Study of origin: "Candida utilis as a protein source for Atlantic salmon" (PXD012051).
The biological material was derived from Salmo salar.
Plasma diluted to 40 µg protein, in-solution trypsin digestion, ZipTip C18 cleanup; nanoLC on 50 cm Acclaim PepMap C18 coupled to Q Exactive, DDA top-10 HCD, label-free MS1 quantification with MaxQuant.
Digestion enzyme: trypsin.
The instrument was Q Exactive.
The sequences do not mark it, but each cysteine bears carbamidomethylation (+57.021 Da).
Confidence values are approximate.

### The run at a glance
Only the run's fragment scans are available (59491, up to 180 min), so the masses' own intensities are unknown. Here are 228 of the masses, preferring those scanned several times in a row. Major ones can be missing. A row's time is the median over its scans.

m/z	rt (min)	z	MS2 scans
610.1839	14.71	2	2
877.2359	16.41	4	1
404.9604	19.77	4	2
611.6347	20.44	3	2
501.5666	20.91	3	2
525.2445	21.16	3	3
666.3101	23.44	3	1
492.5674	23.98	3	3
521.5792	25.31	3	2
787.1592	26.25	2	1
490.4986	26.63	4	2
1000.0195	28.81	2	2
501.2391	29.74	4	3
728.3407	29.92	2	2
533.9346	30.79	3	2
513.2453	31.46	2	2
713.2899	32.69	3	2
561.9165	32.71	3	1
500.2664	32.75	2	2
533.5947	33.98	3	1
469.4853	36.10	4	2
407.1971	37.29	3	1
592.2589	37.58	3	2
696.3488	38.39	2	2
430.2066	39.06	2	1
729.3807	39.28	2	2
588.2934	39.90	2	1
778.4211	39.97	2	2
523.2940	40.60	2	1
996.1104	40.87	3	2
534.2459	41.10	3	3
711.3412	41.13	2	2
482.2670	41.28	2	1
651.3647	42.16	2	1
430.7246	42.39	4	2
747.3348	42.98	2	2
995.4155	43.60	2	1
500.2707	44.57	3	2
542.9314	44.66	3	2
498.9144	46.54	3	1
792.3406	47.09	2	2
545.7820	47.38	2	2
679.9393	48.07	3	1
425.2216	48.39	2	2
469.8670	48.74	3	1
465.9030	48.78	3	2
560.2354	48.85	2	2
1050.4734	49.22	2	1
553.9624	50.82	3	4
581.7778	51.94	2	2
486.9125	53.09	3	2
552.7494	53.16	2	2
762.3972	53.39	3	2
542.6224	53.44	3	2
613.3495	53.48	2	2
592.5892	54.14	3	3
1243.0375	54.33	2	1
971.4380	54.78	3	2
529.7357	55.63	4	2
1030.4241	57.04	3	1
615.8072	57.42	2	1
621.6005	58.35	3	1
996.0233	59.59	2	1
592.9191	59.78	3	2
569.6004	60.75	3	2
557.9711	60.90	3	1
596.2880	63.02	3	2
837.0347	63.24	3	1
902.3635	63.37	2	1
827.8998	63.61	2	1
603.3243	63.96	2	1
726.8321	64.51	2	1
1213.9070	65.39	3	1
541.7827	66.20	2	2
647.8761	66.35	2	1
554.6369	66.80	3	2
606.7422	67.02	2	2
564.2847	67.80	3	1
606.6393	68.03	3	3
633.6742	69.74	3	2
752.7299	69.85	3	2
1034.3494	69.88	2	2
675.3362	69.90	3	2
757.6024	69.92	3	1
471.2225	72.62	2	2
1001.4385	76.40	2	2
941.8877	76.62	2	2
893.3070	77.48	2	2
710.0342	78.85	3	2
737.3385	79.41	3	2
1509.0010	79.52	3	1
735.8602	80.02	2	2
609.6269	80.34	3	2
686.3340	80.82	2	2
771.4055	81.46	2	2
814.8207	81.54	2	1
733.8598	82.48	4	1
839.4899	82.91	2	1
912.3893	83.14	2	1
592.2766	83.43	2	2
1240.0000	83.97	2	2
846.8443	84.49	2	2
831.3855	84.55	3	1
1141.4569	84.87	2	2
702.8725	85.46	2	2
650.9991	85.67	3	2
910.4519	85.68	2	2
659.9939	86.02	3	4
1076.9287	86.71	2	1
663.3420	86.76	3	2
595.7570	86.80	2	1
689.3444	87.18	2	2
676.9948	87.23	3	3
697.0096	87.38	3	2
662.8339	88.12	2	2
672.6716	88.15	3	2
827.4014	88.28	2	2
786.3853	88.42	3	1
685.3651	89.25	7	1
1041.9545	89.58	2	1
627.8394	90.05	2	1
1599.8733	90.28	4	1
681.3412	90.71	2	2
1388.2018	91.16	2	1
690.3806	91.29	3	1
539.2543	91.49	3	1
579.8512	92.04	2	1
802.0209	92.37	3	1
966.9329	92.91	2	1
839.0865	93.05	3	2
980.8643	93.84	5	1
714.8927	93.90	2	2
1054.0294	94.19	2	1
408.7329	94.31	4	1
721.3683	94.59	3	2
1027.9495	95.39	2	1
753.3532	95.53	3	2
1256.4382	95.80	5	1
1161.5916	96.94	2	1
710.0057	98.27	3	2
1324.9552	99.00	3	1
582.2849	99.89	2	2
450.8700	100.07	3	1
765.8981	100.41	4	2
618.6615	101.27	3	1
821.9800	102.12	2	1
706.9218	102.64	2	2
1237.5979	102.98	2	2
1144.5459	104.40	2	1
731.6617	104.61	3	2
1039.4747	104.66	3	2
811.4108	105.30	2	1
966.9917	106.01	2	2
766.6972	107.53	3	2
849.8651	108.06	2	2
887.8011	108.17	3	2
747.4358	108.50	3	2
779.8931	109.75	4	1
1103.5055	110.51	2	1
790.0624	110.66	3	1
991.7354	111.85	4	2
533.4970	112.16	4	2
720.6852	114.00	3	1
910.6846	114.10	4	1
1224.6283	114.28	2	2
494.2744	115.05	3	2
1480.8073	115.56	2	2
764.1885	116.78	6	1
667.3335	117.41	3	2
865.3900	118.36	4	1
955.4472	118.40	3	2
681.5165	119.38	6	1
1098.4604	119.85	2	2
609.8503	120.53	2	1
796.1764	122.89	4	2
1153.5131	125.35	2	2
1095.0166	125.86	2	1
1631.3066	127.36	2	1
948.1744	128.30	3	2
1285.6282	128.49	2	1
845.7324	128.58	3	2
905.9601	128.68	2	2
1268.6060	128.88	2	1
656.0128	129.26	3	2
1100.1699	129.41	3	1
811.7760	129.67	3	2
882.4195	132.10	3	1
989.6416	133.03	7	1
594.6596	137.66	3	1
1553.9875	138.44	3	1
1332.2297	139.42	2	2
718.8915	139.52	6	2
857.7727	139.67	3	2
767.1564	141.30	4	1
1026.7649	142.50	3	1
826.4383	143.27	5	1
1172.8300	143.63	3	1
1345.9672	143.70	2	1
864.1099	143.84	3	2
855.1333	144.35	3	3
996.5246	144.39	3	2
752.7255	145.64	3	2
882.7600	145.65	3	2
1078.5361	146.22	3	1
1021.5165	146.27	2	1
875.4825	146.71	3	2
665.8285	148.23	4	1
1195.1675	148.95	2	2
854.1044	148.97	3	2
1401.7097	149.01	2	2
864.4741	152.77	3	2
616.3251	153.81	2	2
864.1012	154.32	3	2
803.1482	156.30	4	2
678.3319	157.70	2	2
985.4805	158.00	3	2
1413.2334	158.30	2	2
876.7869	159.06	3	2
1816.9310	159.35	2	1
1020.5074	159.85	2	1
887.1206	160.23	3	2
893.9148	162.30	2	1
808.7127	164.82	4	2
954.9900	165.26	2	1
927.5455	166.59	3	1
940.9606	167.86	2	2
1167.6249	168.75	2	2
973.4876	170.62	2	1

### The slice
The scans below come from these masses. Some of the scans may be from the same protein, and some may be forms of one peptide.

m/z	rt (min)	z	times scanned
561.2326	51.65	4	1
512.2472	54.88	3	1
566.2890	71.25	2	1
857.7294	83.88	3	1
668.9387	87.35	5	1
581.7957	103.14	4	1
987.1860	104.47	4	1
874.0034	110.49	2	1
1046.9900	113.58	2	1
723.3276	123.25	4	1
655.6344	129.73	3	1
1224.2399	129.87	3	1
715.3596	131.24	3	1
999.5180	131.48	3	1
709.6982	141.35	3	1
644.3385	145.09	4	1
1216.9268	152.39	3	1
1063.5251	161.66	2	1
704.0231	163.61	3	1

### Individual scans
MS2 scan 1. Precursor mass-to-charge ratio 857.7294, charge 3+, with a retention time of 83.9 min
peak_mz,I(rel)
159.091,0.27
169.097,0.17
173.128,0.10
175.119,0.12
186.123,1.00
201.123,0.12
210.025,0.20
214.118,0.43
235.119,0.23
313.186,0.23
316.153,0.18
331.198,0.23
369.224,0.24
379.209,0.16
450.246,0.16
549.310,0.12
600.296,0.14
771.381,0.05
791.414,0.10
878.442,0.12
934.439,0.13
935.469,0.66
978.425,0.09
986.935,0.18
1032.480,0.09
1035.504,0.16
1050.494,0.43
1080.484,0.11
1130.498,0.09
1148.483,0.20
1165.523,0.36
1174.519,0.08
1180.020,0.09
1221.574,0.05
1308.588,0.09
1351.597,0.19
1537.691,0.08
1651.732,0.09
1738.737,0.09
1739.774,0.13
Fragment ions:
| m/z | ion |
|---|---|
| 175.119 | y1 +R |
| 379.209 | y3 +FG |
| 450.246 | y4 +A |
| 549.310 | y5 +V |
| 791.414 | y7 +NQ |
| 878.442 | y8 +S |
| 935.469 | y9 +G |
| 1050.494 | y10 +N[Deamidated] |
| 1165.523 | y11 +D |
| 1351.597 | y12 +W |
| 1537.691 | y13 +W |
| 1651.732 | y14 +N |
| 1738.737 | y15 +S |
| 986.935 | y17++ +PH |
| 214.118 | b2 +NV |
| 313.186 | b3 +V |
| 1032.480 | y10-H2O |
| 1148.483 | y11-NH3 |
| 978.425 | y17-NH3++ |
| 186.123 | a2 |
| 173.128 | int. VT-CO |
| 201.123 | int. VT |
| 235.119 | int. PH |
| 159.091 | W immonium |
Rank 1: NVVTGQPHSNWWDN[Deamidated]GSNQVAFGR
Confidence in the match: 0.99
Source protein: Alpha-amylase (LOC100136478, A0ABM3EGJ1)

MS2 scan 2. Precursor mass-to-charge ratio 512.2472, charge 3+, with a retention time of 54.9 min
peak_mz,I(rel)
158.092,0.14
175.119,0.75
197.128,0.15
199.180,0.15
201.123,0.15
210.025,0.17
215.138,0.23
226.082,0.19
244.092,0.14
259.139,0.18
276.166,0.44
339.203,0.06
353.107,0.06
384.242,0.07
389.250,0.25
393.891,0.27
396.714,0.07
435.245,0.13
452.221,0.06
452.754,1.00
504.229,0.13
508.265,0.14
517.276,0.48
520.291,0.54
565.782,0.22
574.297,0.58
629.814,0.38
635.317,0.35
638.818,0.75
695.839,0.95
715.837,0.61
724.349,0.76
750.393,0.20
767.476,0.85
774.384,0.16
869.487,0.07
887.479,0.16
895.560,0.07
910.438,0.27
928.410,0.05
Fragment ions:
| m/z | ion |
|---|---|
| 175.119 | y1 +R |
| 276.166 | y2 +T |
| 389.250 | y3 +I |
| 520.291 | y4 +M |
| 635.317 | y5 +D |
| 452.754 | y7++ +LR |
| 517.276 | y8++ +E |
| 574.297 | y9++ +N |
| 638.818 | y10++ +E |
| 695.839 | y11++ +N |
| 724.349 | y12++ +G |
| 158.092 | y1-NH3 |
| 259.139 | y2-NH3 |
| 774.384 | y6-NH3 |
| 887.479 | y7-NH3 |
| 508.265 | y8-H2O++ |
| 565.782 | y9-NH3++ |
| 629.814 | y10-H2O++ |
| 715.837 | y12-NH3++ |
| 197.128 | int. IT-H2O |
| 215.138 | int. IT |
| 226.082 | int. NE-H2O |
| 244.092 | int. NE |
Rank 1: SGNENELRDMITR
Confidence in the match: 0.99
Source protein: Alpha-amylase (LOC100136478, A0ABM3EGJ1)

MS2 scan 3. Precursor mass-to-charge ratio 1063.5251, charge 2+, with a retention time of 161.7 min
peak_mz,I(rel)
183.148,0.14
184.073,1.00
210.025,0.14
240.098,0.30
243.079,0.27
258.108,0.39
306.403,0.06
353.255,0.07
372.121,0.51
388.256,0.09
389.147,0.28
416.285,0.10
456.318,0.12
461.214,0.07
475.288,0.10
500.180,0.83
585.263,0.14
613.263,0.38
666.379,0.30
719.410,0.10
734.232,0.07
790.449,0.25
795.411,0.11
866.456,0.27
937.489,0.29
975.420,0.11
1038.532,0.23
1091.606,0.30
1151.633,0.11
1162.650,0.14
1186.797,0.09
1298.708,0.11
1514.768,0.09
Fragment ions:
| m/z | ion |
|---|---|
| 416.285 | y4 |
| 666.379 | y6 +SY |
| 866.456 | y8 +AE |
| 937.489 | y9 +A |
| 1038.532 | y10 +T |
| 1151.633 | y11 +L |
| 1298.708 | y12 +F |
| 243.079 | b2 +[Gln->pyro-Glu]-QM |
| 372.121 | b3 +E |
| 500.180 | b4 +Q |
| 613.263 | b5 +I |
| 975.420 | b8 +SQF |
| 585.263 | a5 |
| 240.098 | int. EQ-H2O |
| 258.108 | int. EQ |
| 389.147 | int. MEQ |
Rank 1: [Gln->pyro-Glu]-QMEQISQFLTAAESYGVIK
Confidence in the match: 0.99
Source protein: a variant or close relative of Transgelin (LOC106612633, A0A1S3SYN1)

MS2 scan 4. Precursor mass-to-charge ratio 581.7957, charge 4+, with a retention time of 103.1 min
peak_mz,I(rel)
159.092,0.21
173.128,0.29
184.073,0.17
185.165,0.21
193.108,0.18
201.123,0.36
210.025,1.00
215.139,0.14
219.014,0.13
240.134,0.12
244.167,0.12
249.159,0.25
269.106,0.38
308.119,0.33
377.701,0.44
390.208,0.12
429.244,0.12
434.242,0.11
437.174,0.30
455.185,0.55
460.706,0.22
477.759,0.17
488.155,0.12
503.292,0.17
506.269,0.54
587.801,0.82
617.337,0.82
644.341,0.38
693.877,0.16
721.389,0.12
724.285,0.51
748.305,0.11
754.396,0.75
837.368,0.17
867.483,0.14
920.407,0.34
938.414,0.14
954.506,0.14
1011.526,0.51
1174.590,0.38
Fragment ions:
| m/z | ion |
|---|---|
| 390.208 | y3 +NTR |
| 503.292 | y4 +L |
| 617.337 | y5 +N |
| 754.396 | y6 +H |
| 377.701 | y6++ |
| 867.483 | y7 +L |
| 434.242 | y7++ |
| 954.506 | y8 +S |
| 477.759 | y8++ |
| 1011.526 | y9 +G |
| 506.269 | y9++ |
| 1174.590 | y10 +Y |
| 587.801 | y10++ |
| 644.341 | y11++ +I |
| 693.877 | y12++ +V |
| 269.106 | b2 +HM |
| 455.185 | b3 +W |
| 724.285 | b6 +PGD |
| 837.368 | b7 +L |
| 938.414 | b8 +T |
| 437.174 | b3-H2O |
| 920.407 | b8-H2O |
| 460.706 | b8-H2O++ |
| 173.128 | int. TV-CO |
| 201.123 | int. TV |
| 215.139 | int. LT |
| 159.092 | W immonium |
Rank 1: HMWPGDLTVIYGSLHNLNTR
Confidence in the match: 0.99
Source protein: Alpha-amylase (LOC100136478, A0ABM3EGJ1)

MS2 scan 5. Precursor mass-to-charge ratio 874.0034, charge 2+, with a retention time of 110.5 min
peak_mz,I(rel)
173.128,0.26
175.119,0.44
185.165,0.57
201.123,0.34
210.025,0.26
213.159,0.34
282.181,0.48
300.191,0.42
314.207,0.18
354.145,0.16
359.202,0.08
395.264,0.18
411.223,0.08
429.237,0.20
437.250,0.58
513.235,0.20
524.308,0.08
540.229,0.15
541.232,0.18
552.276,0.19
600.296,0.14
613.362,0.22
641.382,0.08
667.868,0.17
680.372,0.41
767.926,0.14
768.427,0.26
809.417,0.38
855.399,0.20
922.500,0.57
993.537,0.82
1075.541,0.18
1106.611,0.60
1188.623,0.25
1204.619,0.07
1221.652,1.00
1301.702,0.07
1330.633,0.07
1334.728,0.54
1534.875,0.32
Fragment ions:
| m/z | ion |
|---|---|
| 175.119 | y1 +R |
| 437.250 | y3 +YV |
| 552.276 | y4 +D |
| 680.372 | y5 +K |
| 809.417 | y6 +E |
| 922.500 | y7 +L |
| 993.537 | y8 +A |
| 1106.611 | y9 +L |
| 1221.652 | y10 +D |
| 1334.728 | y11 +L |
| 667.868 | y11++ |
| 767.926 | y13++ +SL |
| 213.159 | b2 +LV |
| 300.191 | b3 +S |
| 641.382 | b6 +LLD |
| 1204.619 | y10-NH3 |
| 282.181 | b3-H2O |
| 395.264 | b4-H2O |
| 185.165 | a2 |
| 173.128 | int. SL-CO |
| 201.123 | int. SL |
| 314.207 | int. SLL |
| 429.237 | int. SLLD |
| 768.427 | y13++ isotope |
Rank 1: LVSLLDLALEKDYVR
Confidence in the match: 0.99
Source protein: Alpha-amylase (LOC100136478, A0ABM3EGJ1)

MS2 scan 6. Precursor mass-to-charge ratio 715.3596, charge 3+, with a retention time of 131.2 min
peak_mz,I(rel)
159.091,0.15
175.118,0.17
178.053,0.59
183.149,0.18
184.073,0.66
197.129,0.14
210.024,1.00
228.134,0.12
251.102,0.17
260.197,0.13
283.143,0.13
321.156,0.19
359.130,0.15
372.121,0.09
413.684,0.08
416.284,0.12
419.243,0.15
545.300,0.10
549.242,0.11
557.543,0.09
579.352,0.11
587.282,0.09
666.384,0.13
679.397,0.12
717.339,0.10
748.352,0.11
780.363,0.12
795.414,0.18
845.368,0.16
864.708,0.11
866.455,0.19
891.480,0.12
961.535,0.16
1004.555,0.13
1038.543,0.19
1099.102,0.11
Fragment ions:
| m/z | ion |
|---|---|
| 260.197 | y2 +IK |
| 416.284 | y4 +GV |
| 579.352 | y5 +Y |
| 666.384 | y6 +S |
| 795.414 | y7 +E |
| 866.455 | y8 +A |
| 1038.543 | y10 +TA |
| 845.368 | b7 |
| 372.121 | b3-NH3 |
Rank 1: QMEQISQFLTAAESYGVIK as its M+1 isotope
Confidence in the match: 0.50
Alternative assignments: Q[Deamidated]MEQISQFLTAAESYGVIK (prob. 0.15); QMEQISQ[Deamidated]FLTAAESYGVIK (prob. 0.15); QMEQ[Deamidated]ISQFLTAAESYGVIK (prob. 0.10)
Source protein: a variant or close relative of Transgelin (LOC106612633, A0A1S3SYN1)

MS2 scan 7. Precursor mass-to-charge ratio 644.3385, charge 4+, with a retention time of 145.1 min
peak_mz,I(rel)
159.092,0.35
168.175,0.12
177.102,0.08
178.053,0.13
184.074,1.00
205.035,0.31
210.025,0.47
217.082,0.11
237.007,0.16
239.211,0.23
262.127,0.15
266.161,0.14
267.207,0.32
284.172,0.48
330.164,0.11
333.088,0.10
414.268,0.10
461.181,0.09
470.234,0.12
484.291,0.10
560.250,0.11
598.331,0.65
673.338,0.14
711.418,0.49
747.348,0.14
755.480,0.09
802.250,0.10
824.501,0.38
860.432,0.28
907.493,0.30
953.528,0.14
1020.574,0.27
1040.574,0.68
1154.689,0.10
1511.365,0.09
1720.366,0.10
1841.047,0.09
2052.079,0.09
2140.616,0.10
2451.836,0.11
Fragment ions:
| m/z | ion |
|---|---|
| 284.172 | y2 +HK |
| 484.291 | y4 +SL |
| 598.331 | y5 +N |
| 711.418 | y6 +I |
| 824.501 | y7 +L |
| 1040.574 | y9 +SE |
| 747.348 | b6 |
| 860.432 | b7 +L |
| 266.161 | y2-H2O |
| 217.082 | int. SE |
| 330.164 | int. LSE |
| 333.088 | int. DGC |
| 461.181 | int. KDGC |
| 159.092 | W immonium |
Rank 1: LGFQDWLKDGCVLSELINSLHK as its M+2 isotope
Confidence in the match: 0.90
Source protein: Transgelin (LOC106612633, A0A1S3SYN1)

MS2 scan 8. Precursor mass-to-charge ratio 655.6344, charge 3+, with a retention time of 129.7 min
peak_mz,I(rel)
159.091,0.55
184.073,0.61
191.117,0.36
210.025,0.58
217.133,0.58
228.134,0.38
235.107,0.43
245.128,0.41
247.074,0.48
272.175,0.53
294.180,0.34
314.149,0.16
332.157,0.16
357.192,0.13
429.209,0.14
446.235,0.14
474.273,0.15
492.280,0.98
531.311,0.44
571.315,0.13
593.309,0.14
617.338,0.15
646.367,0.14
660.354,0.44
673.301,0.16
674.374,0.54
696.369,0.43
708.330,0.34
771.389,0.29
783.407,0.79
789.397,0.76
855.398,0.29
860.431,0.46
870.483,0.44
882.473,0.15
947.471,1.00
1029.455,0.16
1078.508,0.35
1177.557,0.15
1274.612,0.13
Fragment ions:
| m/z | ion |
|---|---|
| 446.235 | y4 |
| 593.309 | y5 +F |
| 708.330 | y6 +D |
| 855.398 | y7 +F |
| 1029.455 | y9 +SS |
| 247.074 | b2 +MD |
| 429.209 | y4-NH3 |
| 673.301 | b6-H2O |
Rank 1: MDFPSIPFSSFDFNQGK as its M+1 isotope
Confidence in the match: 0.90
Source protein: Alpha-amylase (LOC100136478, A0ABM3EGJ1)

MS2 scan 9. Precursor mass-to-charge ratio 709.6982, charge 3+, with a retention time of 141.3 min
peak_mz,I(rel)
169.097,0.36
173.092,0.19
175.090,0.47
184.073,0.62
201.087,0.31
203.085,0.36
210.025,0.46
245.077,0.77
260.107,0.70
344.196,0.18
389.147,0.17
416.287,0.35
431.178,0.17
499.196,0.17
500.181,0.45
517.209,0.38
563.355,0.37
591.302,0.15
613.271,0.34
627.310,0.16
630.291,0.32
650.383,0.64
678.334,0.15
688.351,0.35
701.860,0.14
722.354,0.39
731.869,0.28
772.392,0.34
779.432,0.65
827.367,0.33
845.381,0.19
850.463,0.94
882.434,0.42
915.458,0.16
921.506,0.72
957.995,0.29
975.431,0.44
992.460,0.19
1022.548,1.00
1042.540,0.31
Fragment ions:
| m/z | ion |
|---|---|
| 416.287 | y4 |
| 563.355 | y5 +F |
| 650.383 | y6 +S |
| 779.432 | y7 +E |
| 850.463 | y8 +A |
| 921.506 | y9 +A |
| 1022.548 | y10 +T |
| 260.107 | b2 +QM |
| 389.147 | b3 +E |
| 517.209 | b4 +Q |
| 630.291 | b5 +I |
| 845.381 | b7 +SQ |
| 992.460 | b8 +F |
| 499.196 | b4-H2O |
| 500.181 | b4-NH3 |
| 613.271 | b5-NH3 |
| 827.367 | b7-H2O |
| 975.431 | b8-NH3 |
| 173.092 | int. TA |
| 201.087 | int. AE |
Rank 1: QMEQISQFLTAAESFGVIK
Confidence in the match: 0.99
Source protein: Transgelin (LOC106612633, A0A1S3SYN1)

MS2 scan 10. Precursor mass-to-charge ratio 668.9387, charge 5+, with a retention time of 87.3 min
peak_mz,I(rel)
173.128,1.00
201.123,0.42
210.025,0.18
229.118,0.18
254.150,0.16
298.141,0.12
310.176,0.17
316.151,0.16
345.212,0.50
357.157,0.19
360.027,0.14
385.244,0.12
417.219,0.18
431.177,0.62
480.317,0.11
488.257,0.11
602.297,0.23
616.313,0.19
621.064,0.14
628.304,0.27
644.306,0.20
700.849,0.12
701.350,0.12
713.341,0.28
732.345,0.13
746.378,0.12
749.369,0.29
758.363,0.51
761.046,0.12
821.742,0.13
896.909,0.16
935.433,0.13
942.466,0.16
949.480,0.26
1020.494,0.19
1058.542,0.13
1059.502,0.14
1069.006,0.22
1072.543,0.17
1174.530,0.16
Fragment ions:
| m/z | ion |
|---|---|
| 345.212 | y3 +PTK |
| 935.433 | y16++ |
| 1020.494 | y18++ +GI |
| 1069.006 | y19++ +P |
| 385.244 | b4 |
| 254.150 | b3-H2O |
| 480.317 | b5-H2O |
Rank 1: IGTLLPMQSVYPGITSHVHVQMCDKSDPTK as its M+1 isotope
Confidence in the match: 0.60
Alternative assignments: anything else (prob. 0.40)
Source protein: Leukocyte cell-derived chemotaxin-2 isoform X1 (LOC106604583, A0A1S3RSY3), if the peptide is right

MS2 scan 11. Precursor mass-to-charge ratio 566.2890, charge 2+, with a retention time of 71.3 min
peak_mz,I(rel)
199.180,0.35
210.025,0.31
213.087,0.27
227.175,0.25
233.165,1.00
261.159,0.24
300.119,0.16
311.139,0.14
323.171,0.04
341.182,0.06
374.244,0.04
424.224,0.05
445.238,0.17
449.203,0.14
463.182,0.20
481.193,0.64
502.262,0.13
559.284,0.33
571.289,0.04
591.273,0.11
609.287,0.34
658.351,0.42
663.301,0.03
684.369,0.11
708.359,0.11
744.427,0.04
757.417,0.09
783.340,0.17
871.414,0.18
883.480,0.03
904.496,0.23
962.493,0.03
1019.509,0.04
Fragment ions:
| m/z | ion |
|---|---|
| 481.193 | y4 |
| 609.287 | y5 +K |
| 708.359 | y6 +V |
| 871.414 | y7 +Y |
| 261.159 | b2 +LF |
| 424.224 | b3 +Y |
| 463.182 | y4-H2O |
| 591.273 | y5-H2O |
| 233.165 | a2 |
| 213.087 | int. PD |
| 300.119 | int. PDS |
| 311.139 | int. FY |
| 341.182 | int. KPD |
Rank 1: LFYVKPDSY
Confidence in the match: 0.99
Source protein: Leukocyte cell-derived chemotaxin-2 isoform X1 (LOC106604583, A0A1S3RSY3)

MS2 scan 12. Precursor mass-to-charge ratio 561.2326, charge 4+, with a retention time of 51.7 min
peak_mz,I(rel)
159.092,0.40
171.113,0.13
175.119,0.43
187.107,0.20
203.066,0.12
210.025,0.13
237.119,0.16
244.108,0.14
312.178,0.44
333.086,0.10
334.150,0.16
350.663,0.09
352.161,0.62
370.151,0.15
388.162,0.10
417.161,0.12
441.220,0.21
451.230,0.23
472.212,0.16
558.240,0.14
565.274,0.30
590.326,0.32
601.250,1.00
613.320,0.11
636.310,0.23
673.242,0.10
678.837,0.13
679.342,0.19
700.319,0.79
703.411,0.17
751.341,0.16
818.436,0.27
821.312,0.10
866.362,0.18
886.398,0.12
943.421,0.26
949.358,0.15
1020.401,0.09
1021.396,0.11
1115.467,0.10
Fragment ions:
| m/z | ion |
|---|---|
| 175.119 | y1 +R |
| 312.178 | y2 +H |
| 441.220 | y3 +E |
| 601.250 | y4 +C |
| 700.319 | y5 +V |
| 350.663 | y5++ |
| 886.398 | y6 +W |
| 943.421 | y7 +G |
| 472.212 | y7++ |
| 1115.467 | y9 +GD |
| 558.240 | y9++ |
| 352.161 | b3 +DVH |
| 451.230 | b4 +V |
| 565.274 | b5 +N |
| 636.310 | b6 +A |
| 751.341 | b7 +D |
| 866.362 | b8 +D |
| 334.150 | b3-H2O |
| 187.107 | a2 |
| 244.108 | int. GW |
| 333.086 | int. CGD |
| 159.092 | W immonium |
Rank 1: DVHVNADDTCGDGWVCEHR
Confidence in the match: 0.99
Source protein: Alpha-amylase (LOC100136478, A0ABM3EGJ1)

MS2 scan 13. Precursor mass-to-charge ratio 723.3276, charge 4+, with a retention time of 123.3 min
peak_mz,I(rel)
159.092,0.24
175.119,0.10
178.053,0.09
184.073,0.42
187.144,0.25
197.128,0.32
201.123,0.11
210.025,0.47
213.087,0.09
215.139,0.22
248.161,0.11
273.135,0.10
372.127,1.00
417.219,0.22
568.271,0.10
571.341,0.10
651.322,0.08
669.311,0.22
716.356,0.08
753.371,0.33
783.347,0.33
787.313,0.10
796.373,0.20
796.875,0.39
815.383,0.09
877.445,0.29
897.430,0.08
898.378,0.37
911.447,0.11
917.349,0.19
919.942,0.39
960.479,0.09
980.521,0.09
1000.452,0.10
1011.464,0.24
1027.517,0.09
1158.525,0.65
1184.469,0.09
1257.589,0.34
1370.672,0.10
Fragment ions:
| m/z | ion |
|---|---|
| 175.119 | y1 +R |
| 417.219 | y3 +NQ |
| 669.311 | y5 +HD |
| 783.347 | y6 +N |
| 898.378 | y7 +D |
| 1011.464 | y8 +I |
| 1158.525 | y9 +F |
| 1257.589 | y10 +V |
| 1370.672 | y11 +L |
| 787.313 | b7 |
| 917.349 | b8-NH3 |
| 273.135 | a2 |
| 568.271 | int. PDGNAL |
| 159.092 | W immonium |
Rank 1: NWGEGWGFMPDGNALVFIDNHDNQR as its M+1 isotope
Confidence in the match: 0.90
Source protein: Alpha-amylase (LOC100136478, A0ABM3EGJ1)

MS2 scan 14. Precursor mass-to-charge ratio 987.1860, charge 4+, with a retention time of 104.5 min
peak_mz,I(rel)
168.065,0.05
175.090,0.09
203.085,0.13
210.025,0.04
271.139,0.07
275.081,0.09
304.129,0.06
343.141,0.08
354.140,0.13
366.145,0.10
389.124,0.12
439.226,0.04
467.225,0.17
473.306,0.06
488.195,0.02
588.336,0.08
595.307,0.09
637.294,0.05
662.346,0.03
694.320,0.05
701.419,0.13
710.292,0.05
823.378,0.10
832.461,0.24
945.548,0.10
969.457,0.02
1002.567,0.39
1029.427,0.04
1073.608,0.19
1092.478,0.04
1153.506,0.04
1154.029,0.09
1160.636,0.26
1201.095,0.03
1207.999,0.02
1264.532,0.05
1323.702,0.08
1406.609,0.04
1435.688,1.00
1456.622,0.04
Fragment ions:
| m/z | ion |
|---|---|
| 1406.609 | y27++ |
| 275.081 | b2 +CN |
| 389.124 | b3 +N |
| 488.195 | b4 +V |
| 1092.478 | b20-H2O++ |
Rank 1: CNNVGVNIYVDAVINHMCGAGGGEGTHSTCGTYFNAK as its M+1 isotope
Confidence in the match: 0.30
Alternative assignments: CNNVGVNIYVDAVIN[Deamidated]HMCGAGGGEGTHSTCGTYFNAK (prob. 0.20); CNNVGVNIYVDAVINHMCGAGGGEGTHSTCGTYFN[Deamidated]AK (prob. 0.10); anything else (prob. 0.40)
Source protein: Alpha-amylase (LOC100136478, A0ABM3EGJ1), if the peptide is right

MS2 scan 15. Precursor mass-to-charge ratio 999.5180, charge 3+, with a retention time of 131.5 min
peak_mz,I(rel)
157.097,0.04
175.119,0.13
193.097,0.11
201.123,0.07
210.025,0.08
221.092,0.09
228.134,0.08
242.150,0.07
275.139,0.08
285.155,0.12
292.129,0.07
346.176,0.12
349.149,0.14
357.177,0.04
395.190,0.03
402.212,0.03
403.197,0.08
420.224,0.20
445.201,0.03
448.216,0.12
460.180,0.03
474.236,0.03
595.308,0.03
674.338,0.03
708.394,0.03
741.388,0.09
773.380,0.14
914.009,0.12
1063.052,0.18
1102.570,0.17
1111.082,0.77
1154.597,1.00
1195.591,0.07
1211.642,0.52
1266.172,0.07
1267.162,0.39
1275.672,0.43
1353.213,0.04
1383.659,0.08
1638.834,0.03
Fragment ions:
| m/z | ion |
|---|---|
| 175.119 | y1 +R |
| 773.380 | y5 |
| 1111.082 | y18++ |
| 1154.597 | y19++ +S |
| 1353.213 | y23++ |
| 221.092 | b2 +GY |
| 292.129 | b3 +A |
| 349.149 | b4 +G |
| 448.216 | b5 +V |
| 1383.659 | y10-NH3 |
| 1102.570 | y18-NH3++ |
| 1266.172 | y21-H2O++ |
| 193.097 | a2 |
| 420.224 | a5 |
| 157.097 | int. GV |
| 201.123 | int. IS |
| 228.134 | int. VQ |
| 242.150 | int. QI |
| 285.155 | int. GVQ |
| 395.190 | int. PPAE |
| 595.308 | int. PPAESI |
Rank 1: GYAGVQISPPAESILLTSPWRPWWER
Confidence in the match: 0.90
Source protein: Alpha-amylase (LOC100136478, A0ABM3EGJ1)

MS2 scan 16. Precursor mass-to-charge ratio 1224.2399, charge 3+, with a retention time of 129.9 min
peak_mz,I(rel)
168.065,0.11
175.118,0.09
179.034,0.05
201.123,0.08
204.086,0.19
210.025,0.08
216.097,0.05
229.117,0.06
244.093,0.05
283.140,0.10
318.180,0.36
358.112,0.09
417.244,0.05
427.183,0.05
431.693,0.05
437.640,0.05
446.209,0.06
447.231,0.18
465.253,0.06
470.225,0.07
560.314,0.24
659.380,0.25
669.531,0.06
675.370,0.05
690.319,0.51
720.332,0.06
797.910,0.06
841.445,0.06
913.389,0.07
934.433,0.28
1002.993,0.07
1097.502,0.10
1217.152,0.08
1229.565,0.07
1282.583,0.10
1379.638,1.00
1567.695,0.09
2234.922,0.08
Fragment ions:
| m/z | ion |
|---|---|
| 175.118 | y1 +R |
| 447.231 | y4 +SGQ |
| 560.314 | y5 +I |
| 659.380 | y6 +V |
| 934.433 | y8 +CD |
| 1097.502 | y9 +Y |
| 1282.583 | y12 +GGA |
| 1379.638 | y13 +P |
| 690.319 | y13++ |
| 1567.695 | y15 +GM |
| 318.180 | b3 +GFI |
| 417.244 | b4 +V |
| 201.123 | int. VT |
| 216.097 | int. NT |
| 229.117 | int. LD |
| 283.140 | int. PGGA |
Rank 1: GFIVFNNDDWHLDVTLNTGMPGGAYCDVISGQR as its M+2 isotope
Confidence in the match: 0.80
Alternative assignments: anything else (prob. 0.20)
Source protein: Alpha-amylase (LOC100136478, A0ABM3EGJ1), if the peptide is right

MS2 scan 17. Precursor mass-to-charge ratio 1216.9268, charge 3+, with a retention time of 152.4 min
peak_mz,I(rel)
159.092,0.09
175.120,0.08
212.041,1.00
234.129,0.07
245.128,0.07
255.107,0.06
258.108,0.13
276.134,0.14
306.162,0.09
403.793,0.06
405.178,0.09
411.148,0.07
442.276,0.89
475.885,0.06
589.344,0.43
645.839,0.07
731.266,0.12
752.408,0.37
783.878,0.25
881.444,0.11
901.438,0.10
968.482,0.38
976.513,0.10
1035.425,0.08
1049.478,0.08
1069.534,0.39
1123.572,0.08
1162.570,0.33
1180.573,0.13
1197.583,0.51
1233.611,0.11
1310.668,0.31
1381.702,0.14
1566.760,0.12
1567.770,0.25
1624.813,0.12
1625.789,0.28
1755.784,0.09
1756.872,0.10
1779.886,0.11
Fragment ions:
| m/z | ion |
|---|---|
| 175.120 | y1 +R |
| 442.276 | y4 +PLG |
| 589.344 | y5 +F |
| 752.408 | y6 +Y |
| 881.444 | y7 +E |
| 968.482 | y8 +S |
| 1069.534 | y9 +T |
| 1197.583 | y10 +Q |
| 1310.668 | y11 +I |
| 1381.702 | y12 +A |
| 1567.770 | y14 +GE |
| 1624.813 | y15 +G |
| 1049.478 | b9 |
| 1162.570 | b10 +I |
| 1566.760 | b13 +FQE |
| 783.878 | b13++ |
| 1180.573 | y10-NH3 |
| 306.162 | a2 |
| 245.128 | int. PF |
| 258.108 | int. QE |
| 276.134 | int. FQ |
| 405.178 | int. FQE |
| 159.092 | W immonium |
Rank 1: WFNGGSRPFIFQEVIDMGGEAIQTSEYFPLGR
Confidence in the match: 0.90
Source protein: Alpha-amylase (LOC100136478, A0ABM3EGJ1)

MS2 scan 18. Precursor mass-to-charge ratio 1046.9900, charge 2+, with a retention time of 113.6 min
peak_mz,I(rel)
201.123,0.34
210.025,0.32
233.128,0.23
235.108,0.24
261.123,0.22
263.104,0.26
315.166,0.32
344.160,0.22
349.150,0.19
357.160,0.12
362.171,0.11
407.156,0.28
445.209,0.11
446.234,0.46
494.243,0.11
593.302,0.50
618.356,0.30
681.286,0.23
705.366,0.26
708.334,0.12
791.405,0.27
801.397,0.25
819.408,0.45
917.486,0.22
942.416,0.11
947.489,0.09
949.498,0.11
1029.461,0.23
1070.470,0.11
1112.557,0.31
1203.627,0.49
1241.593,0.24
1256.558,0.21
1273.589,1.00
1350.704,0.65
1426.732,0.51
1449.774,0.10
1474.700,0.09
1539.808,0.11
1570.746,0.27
Fragment ions:
| m/z | ion |
|---|---|
| 446.234 | y4 |
| 593.302 | y5 +F |
| 708.334 | y6 +D |
| 942.416 | y8 +SF |
| 1029.461 | y9 +S |
| 1273.589 | y11 +PF |
| 1570.746 | y14 +PSI |
| 819.408 | b7 |
| 315.166 | y3-NH3 |
| 1256.558 | y11-NH3 |
| 357.160 | b3-H2O |
| 801.397 | b7-H2O |
| 791.405 | a7 |
| 681.286 | int. PFSSFD |
Rank 1: KMDFPSIPFSSFDFNQGK as its M+1 isotope
Confidence in the match: 0.90
Source protein: Alpha-amylase (LOC100136478, A0ABM3EGJ1)

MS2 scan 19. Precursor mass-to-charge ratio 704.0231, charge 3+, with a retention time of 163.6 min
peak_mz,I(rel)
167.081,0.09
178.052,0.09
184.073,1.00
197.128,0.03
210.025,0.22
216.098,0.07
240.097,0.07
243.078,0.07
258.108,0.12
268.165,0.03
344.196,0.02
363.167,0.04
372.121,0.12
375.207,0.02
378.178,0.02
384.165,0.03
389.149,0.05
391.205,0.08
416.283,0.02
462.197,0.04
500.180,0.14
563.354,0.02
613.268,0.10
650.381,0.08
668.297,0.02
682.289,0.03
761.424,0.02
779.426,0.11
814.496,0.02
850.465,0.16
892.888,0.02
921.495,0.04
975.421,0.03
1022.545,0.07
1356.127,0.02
Compared with scan 9, this peptide measures about 17.03 Da lighter. Recurring here: scan 9's y4, y5, y6, y7, y8, y9 and y10. Moved by the same mass: that scan's b2 to 243.078, b3 to 372.121, b4 to 500.180, b5 to 613.268, b8 to 975.421.
Fragment ions:
| m/z | ion |
|---|---|
| 416.283 | y4 |
| 563.354 | y5 +F |
| 650.381 | y6 +S |
| 779.426 | y7 +E |
| 850.465 | y8 +A |
| 921.495 | y9 +A |
| 1022.545 | y10 +T |
| 243.078 | b2 +[Gln->pyro-Glu]-QM |
| 372.121 | b3 +E |
| 500.180 | b4 +Q |
| 613.268 | b5 +I |
| 975.421 | b8 +SQF |
| 761.424 | y7-H2O |
| 682.289 | b6-H2O |
| 363.167 | int. SQF |
| 389.149 | int. MEQ |
Rank 1: [Gln->pyro-Glu]-QMEQISQFLTAAESFGVIK
Confidence in the match: 0.99
Source protein: Transgelin (LOC106612633, A0A1S3SYN1)

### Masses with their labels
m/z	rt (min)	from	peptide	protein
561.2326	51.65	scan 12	DVHVNADDTCGDGWVCEHR	Alpha-amylase (A0ABM3EGJ1)
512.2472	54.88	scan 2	SGNENELRDMITR	Alpha-amylase (A0ABM3EGJ1)
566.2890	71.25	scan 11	LFYVKPDSY	Leukocyte cell-derived chemotaxin-2 isoform X1 (A0A1S3RSY3)
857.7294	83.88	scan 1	NVVTGQPHSNWWDN[Deamidated]GSNQVAFGR	Alpha-amylase (A0ABM3EGJ1)
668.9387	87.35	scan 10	IGTLLPMQSVYPGITSHVHVQMCDKSDPTK as its M+1 isotope (uncertain)	Leukocyte cell-derived chemotaxin-2 isoform X1 (A0A1S3RSY3), if the peptide is right
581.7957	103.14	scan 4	HMWPGDLTVIYGSLHNLNTR	Alpha-amylase (A0ABM3EGJ1)
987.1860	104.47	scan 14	CNNVGVNIYVDAVINHMCGAGGGEGTHSTCGTYFNAK as its M+1 isotope (only a guess)	Alpha-amylase (A0ABM3EGJ1), if the peptide is right
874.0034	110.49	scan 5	LVSLLDLALEKDYVR	Alpha-amylase (A0ABM3EGJ1)
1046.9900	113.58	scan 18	KMDFPSIPFSSFDFNQGK as its M+1 isotope	Alpha-amylase (A0ABM3EGJ1)
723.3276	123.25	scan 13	NWGEGWGFMPDGNALVFIDNHDNQR as its M+1 isotope	Alpha-amylase (A0ABM3EGJ1)
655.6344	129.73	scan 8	MDFPSIPFSSFDFNQGK as its M+1 isotope	Alpha-amylase (A0ABM3EGJ1)
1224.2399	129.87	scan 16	GFIVFNNDDWHLDVTLNTGMPGGAYCDVISGQR as its M+2 isotope (uncertain)	Alpha-amylase (A0ABM3EGJ1), if the peptide is right
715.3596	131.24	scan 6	QMEQISQFLTAAESYGVIK as its M+1 isotope (uncertain)	a variant or close relative of Transgelin (A0A1S3SYN1)
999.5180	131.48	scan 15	GYAGVQISPPAESILLTSPWRPWWER	Alpha-amylase (A0ABM3EGJ1)
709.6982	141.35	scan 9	QMEQISQFLTAAESFGVIK	Transgelin (A0A1S3SYN1)
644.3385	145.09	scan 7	LGFQDWLKDGCVLSELINSLHK as its M+2 isotope	Transgelin (A0A1S3SYN1)
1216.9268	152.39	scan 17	WFNGGSRPFIFQEVIDMGGEAIQTSEYFPLGR	Alpha-amylase (A0ABM3EGJ1)
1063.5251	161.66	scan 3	[Gln->pyro-Glu]-QMEQISQFLTAAESYGVIK	a variant or close relative of Transgelin (A0A1S3SYN1)
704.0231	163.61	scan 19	[Gln->pyro-Glu]-QMEQISQFLTAAESFGVIK	Transgelin (A0A1S3SYN1)

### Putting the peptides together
- Scans 1, 2, 4, 5, 8, 12, 13, 15, 17 and 18: 10 peptides of Alpha-amylase (LOC100136478, A0ABM3EGJ1). These scans cover residues 52-77, 89-101, 139-156, 178-192, 217-268, 295-319, 379-397 and 409-431 of its 506 residues. Scans 14 and 16 may belong here too.
- Scans 3, 6, 7, 9 and 19: 3 peptides of Transgelin (LOC106612633, A0A1S3SYN1) or of its close relatives.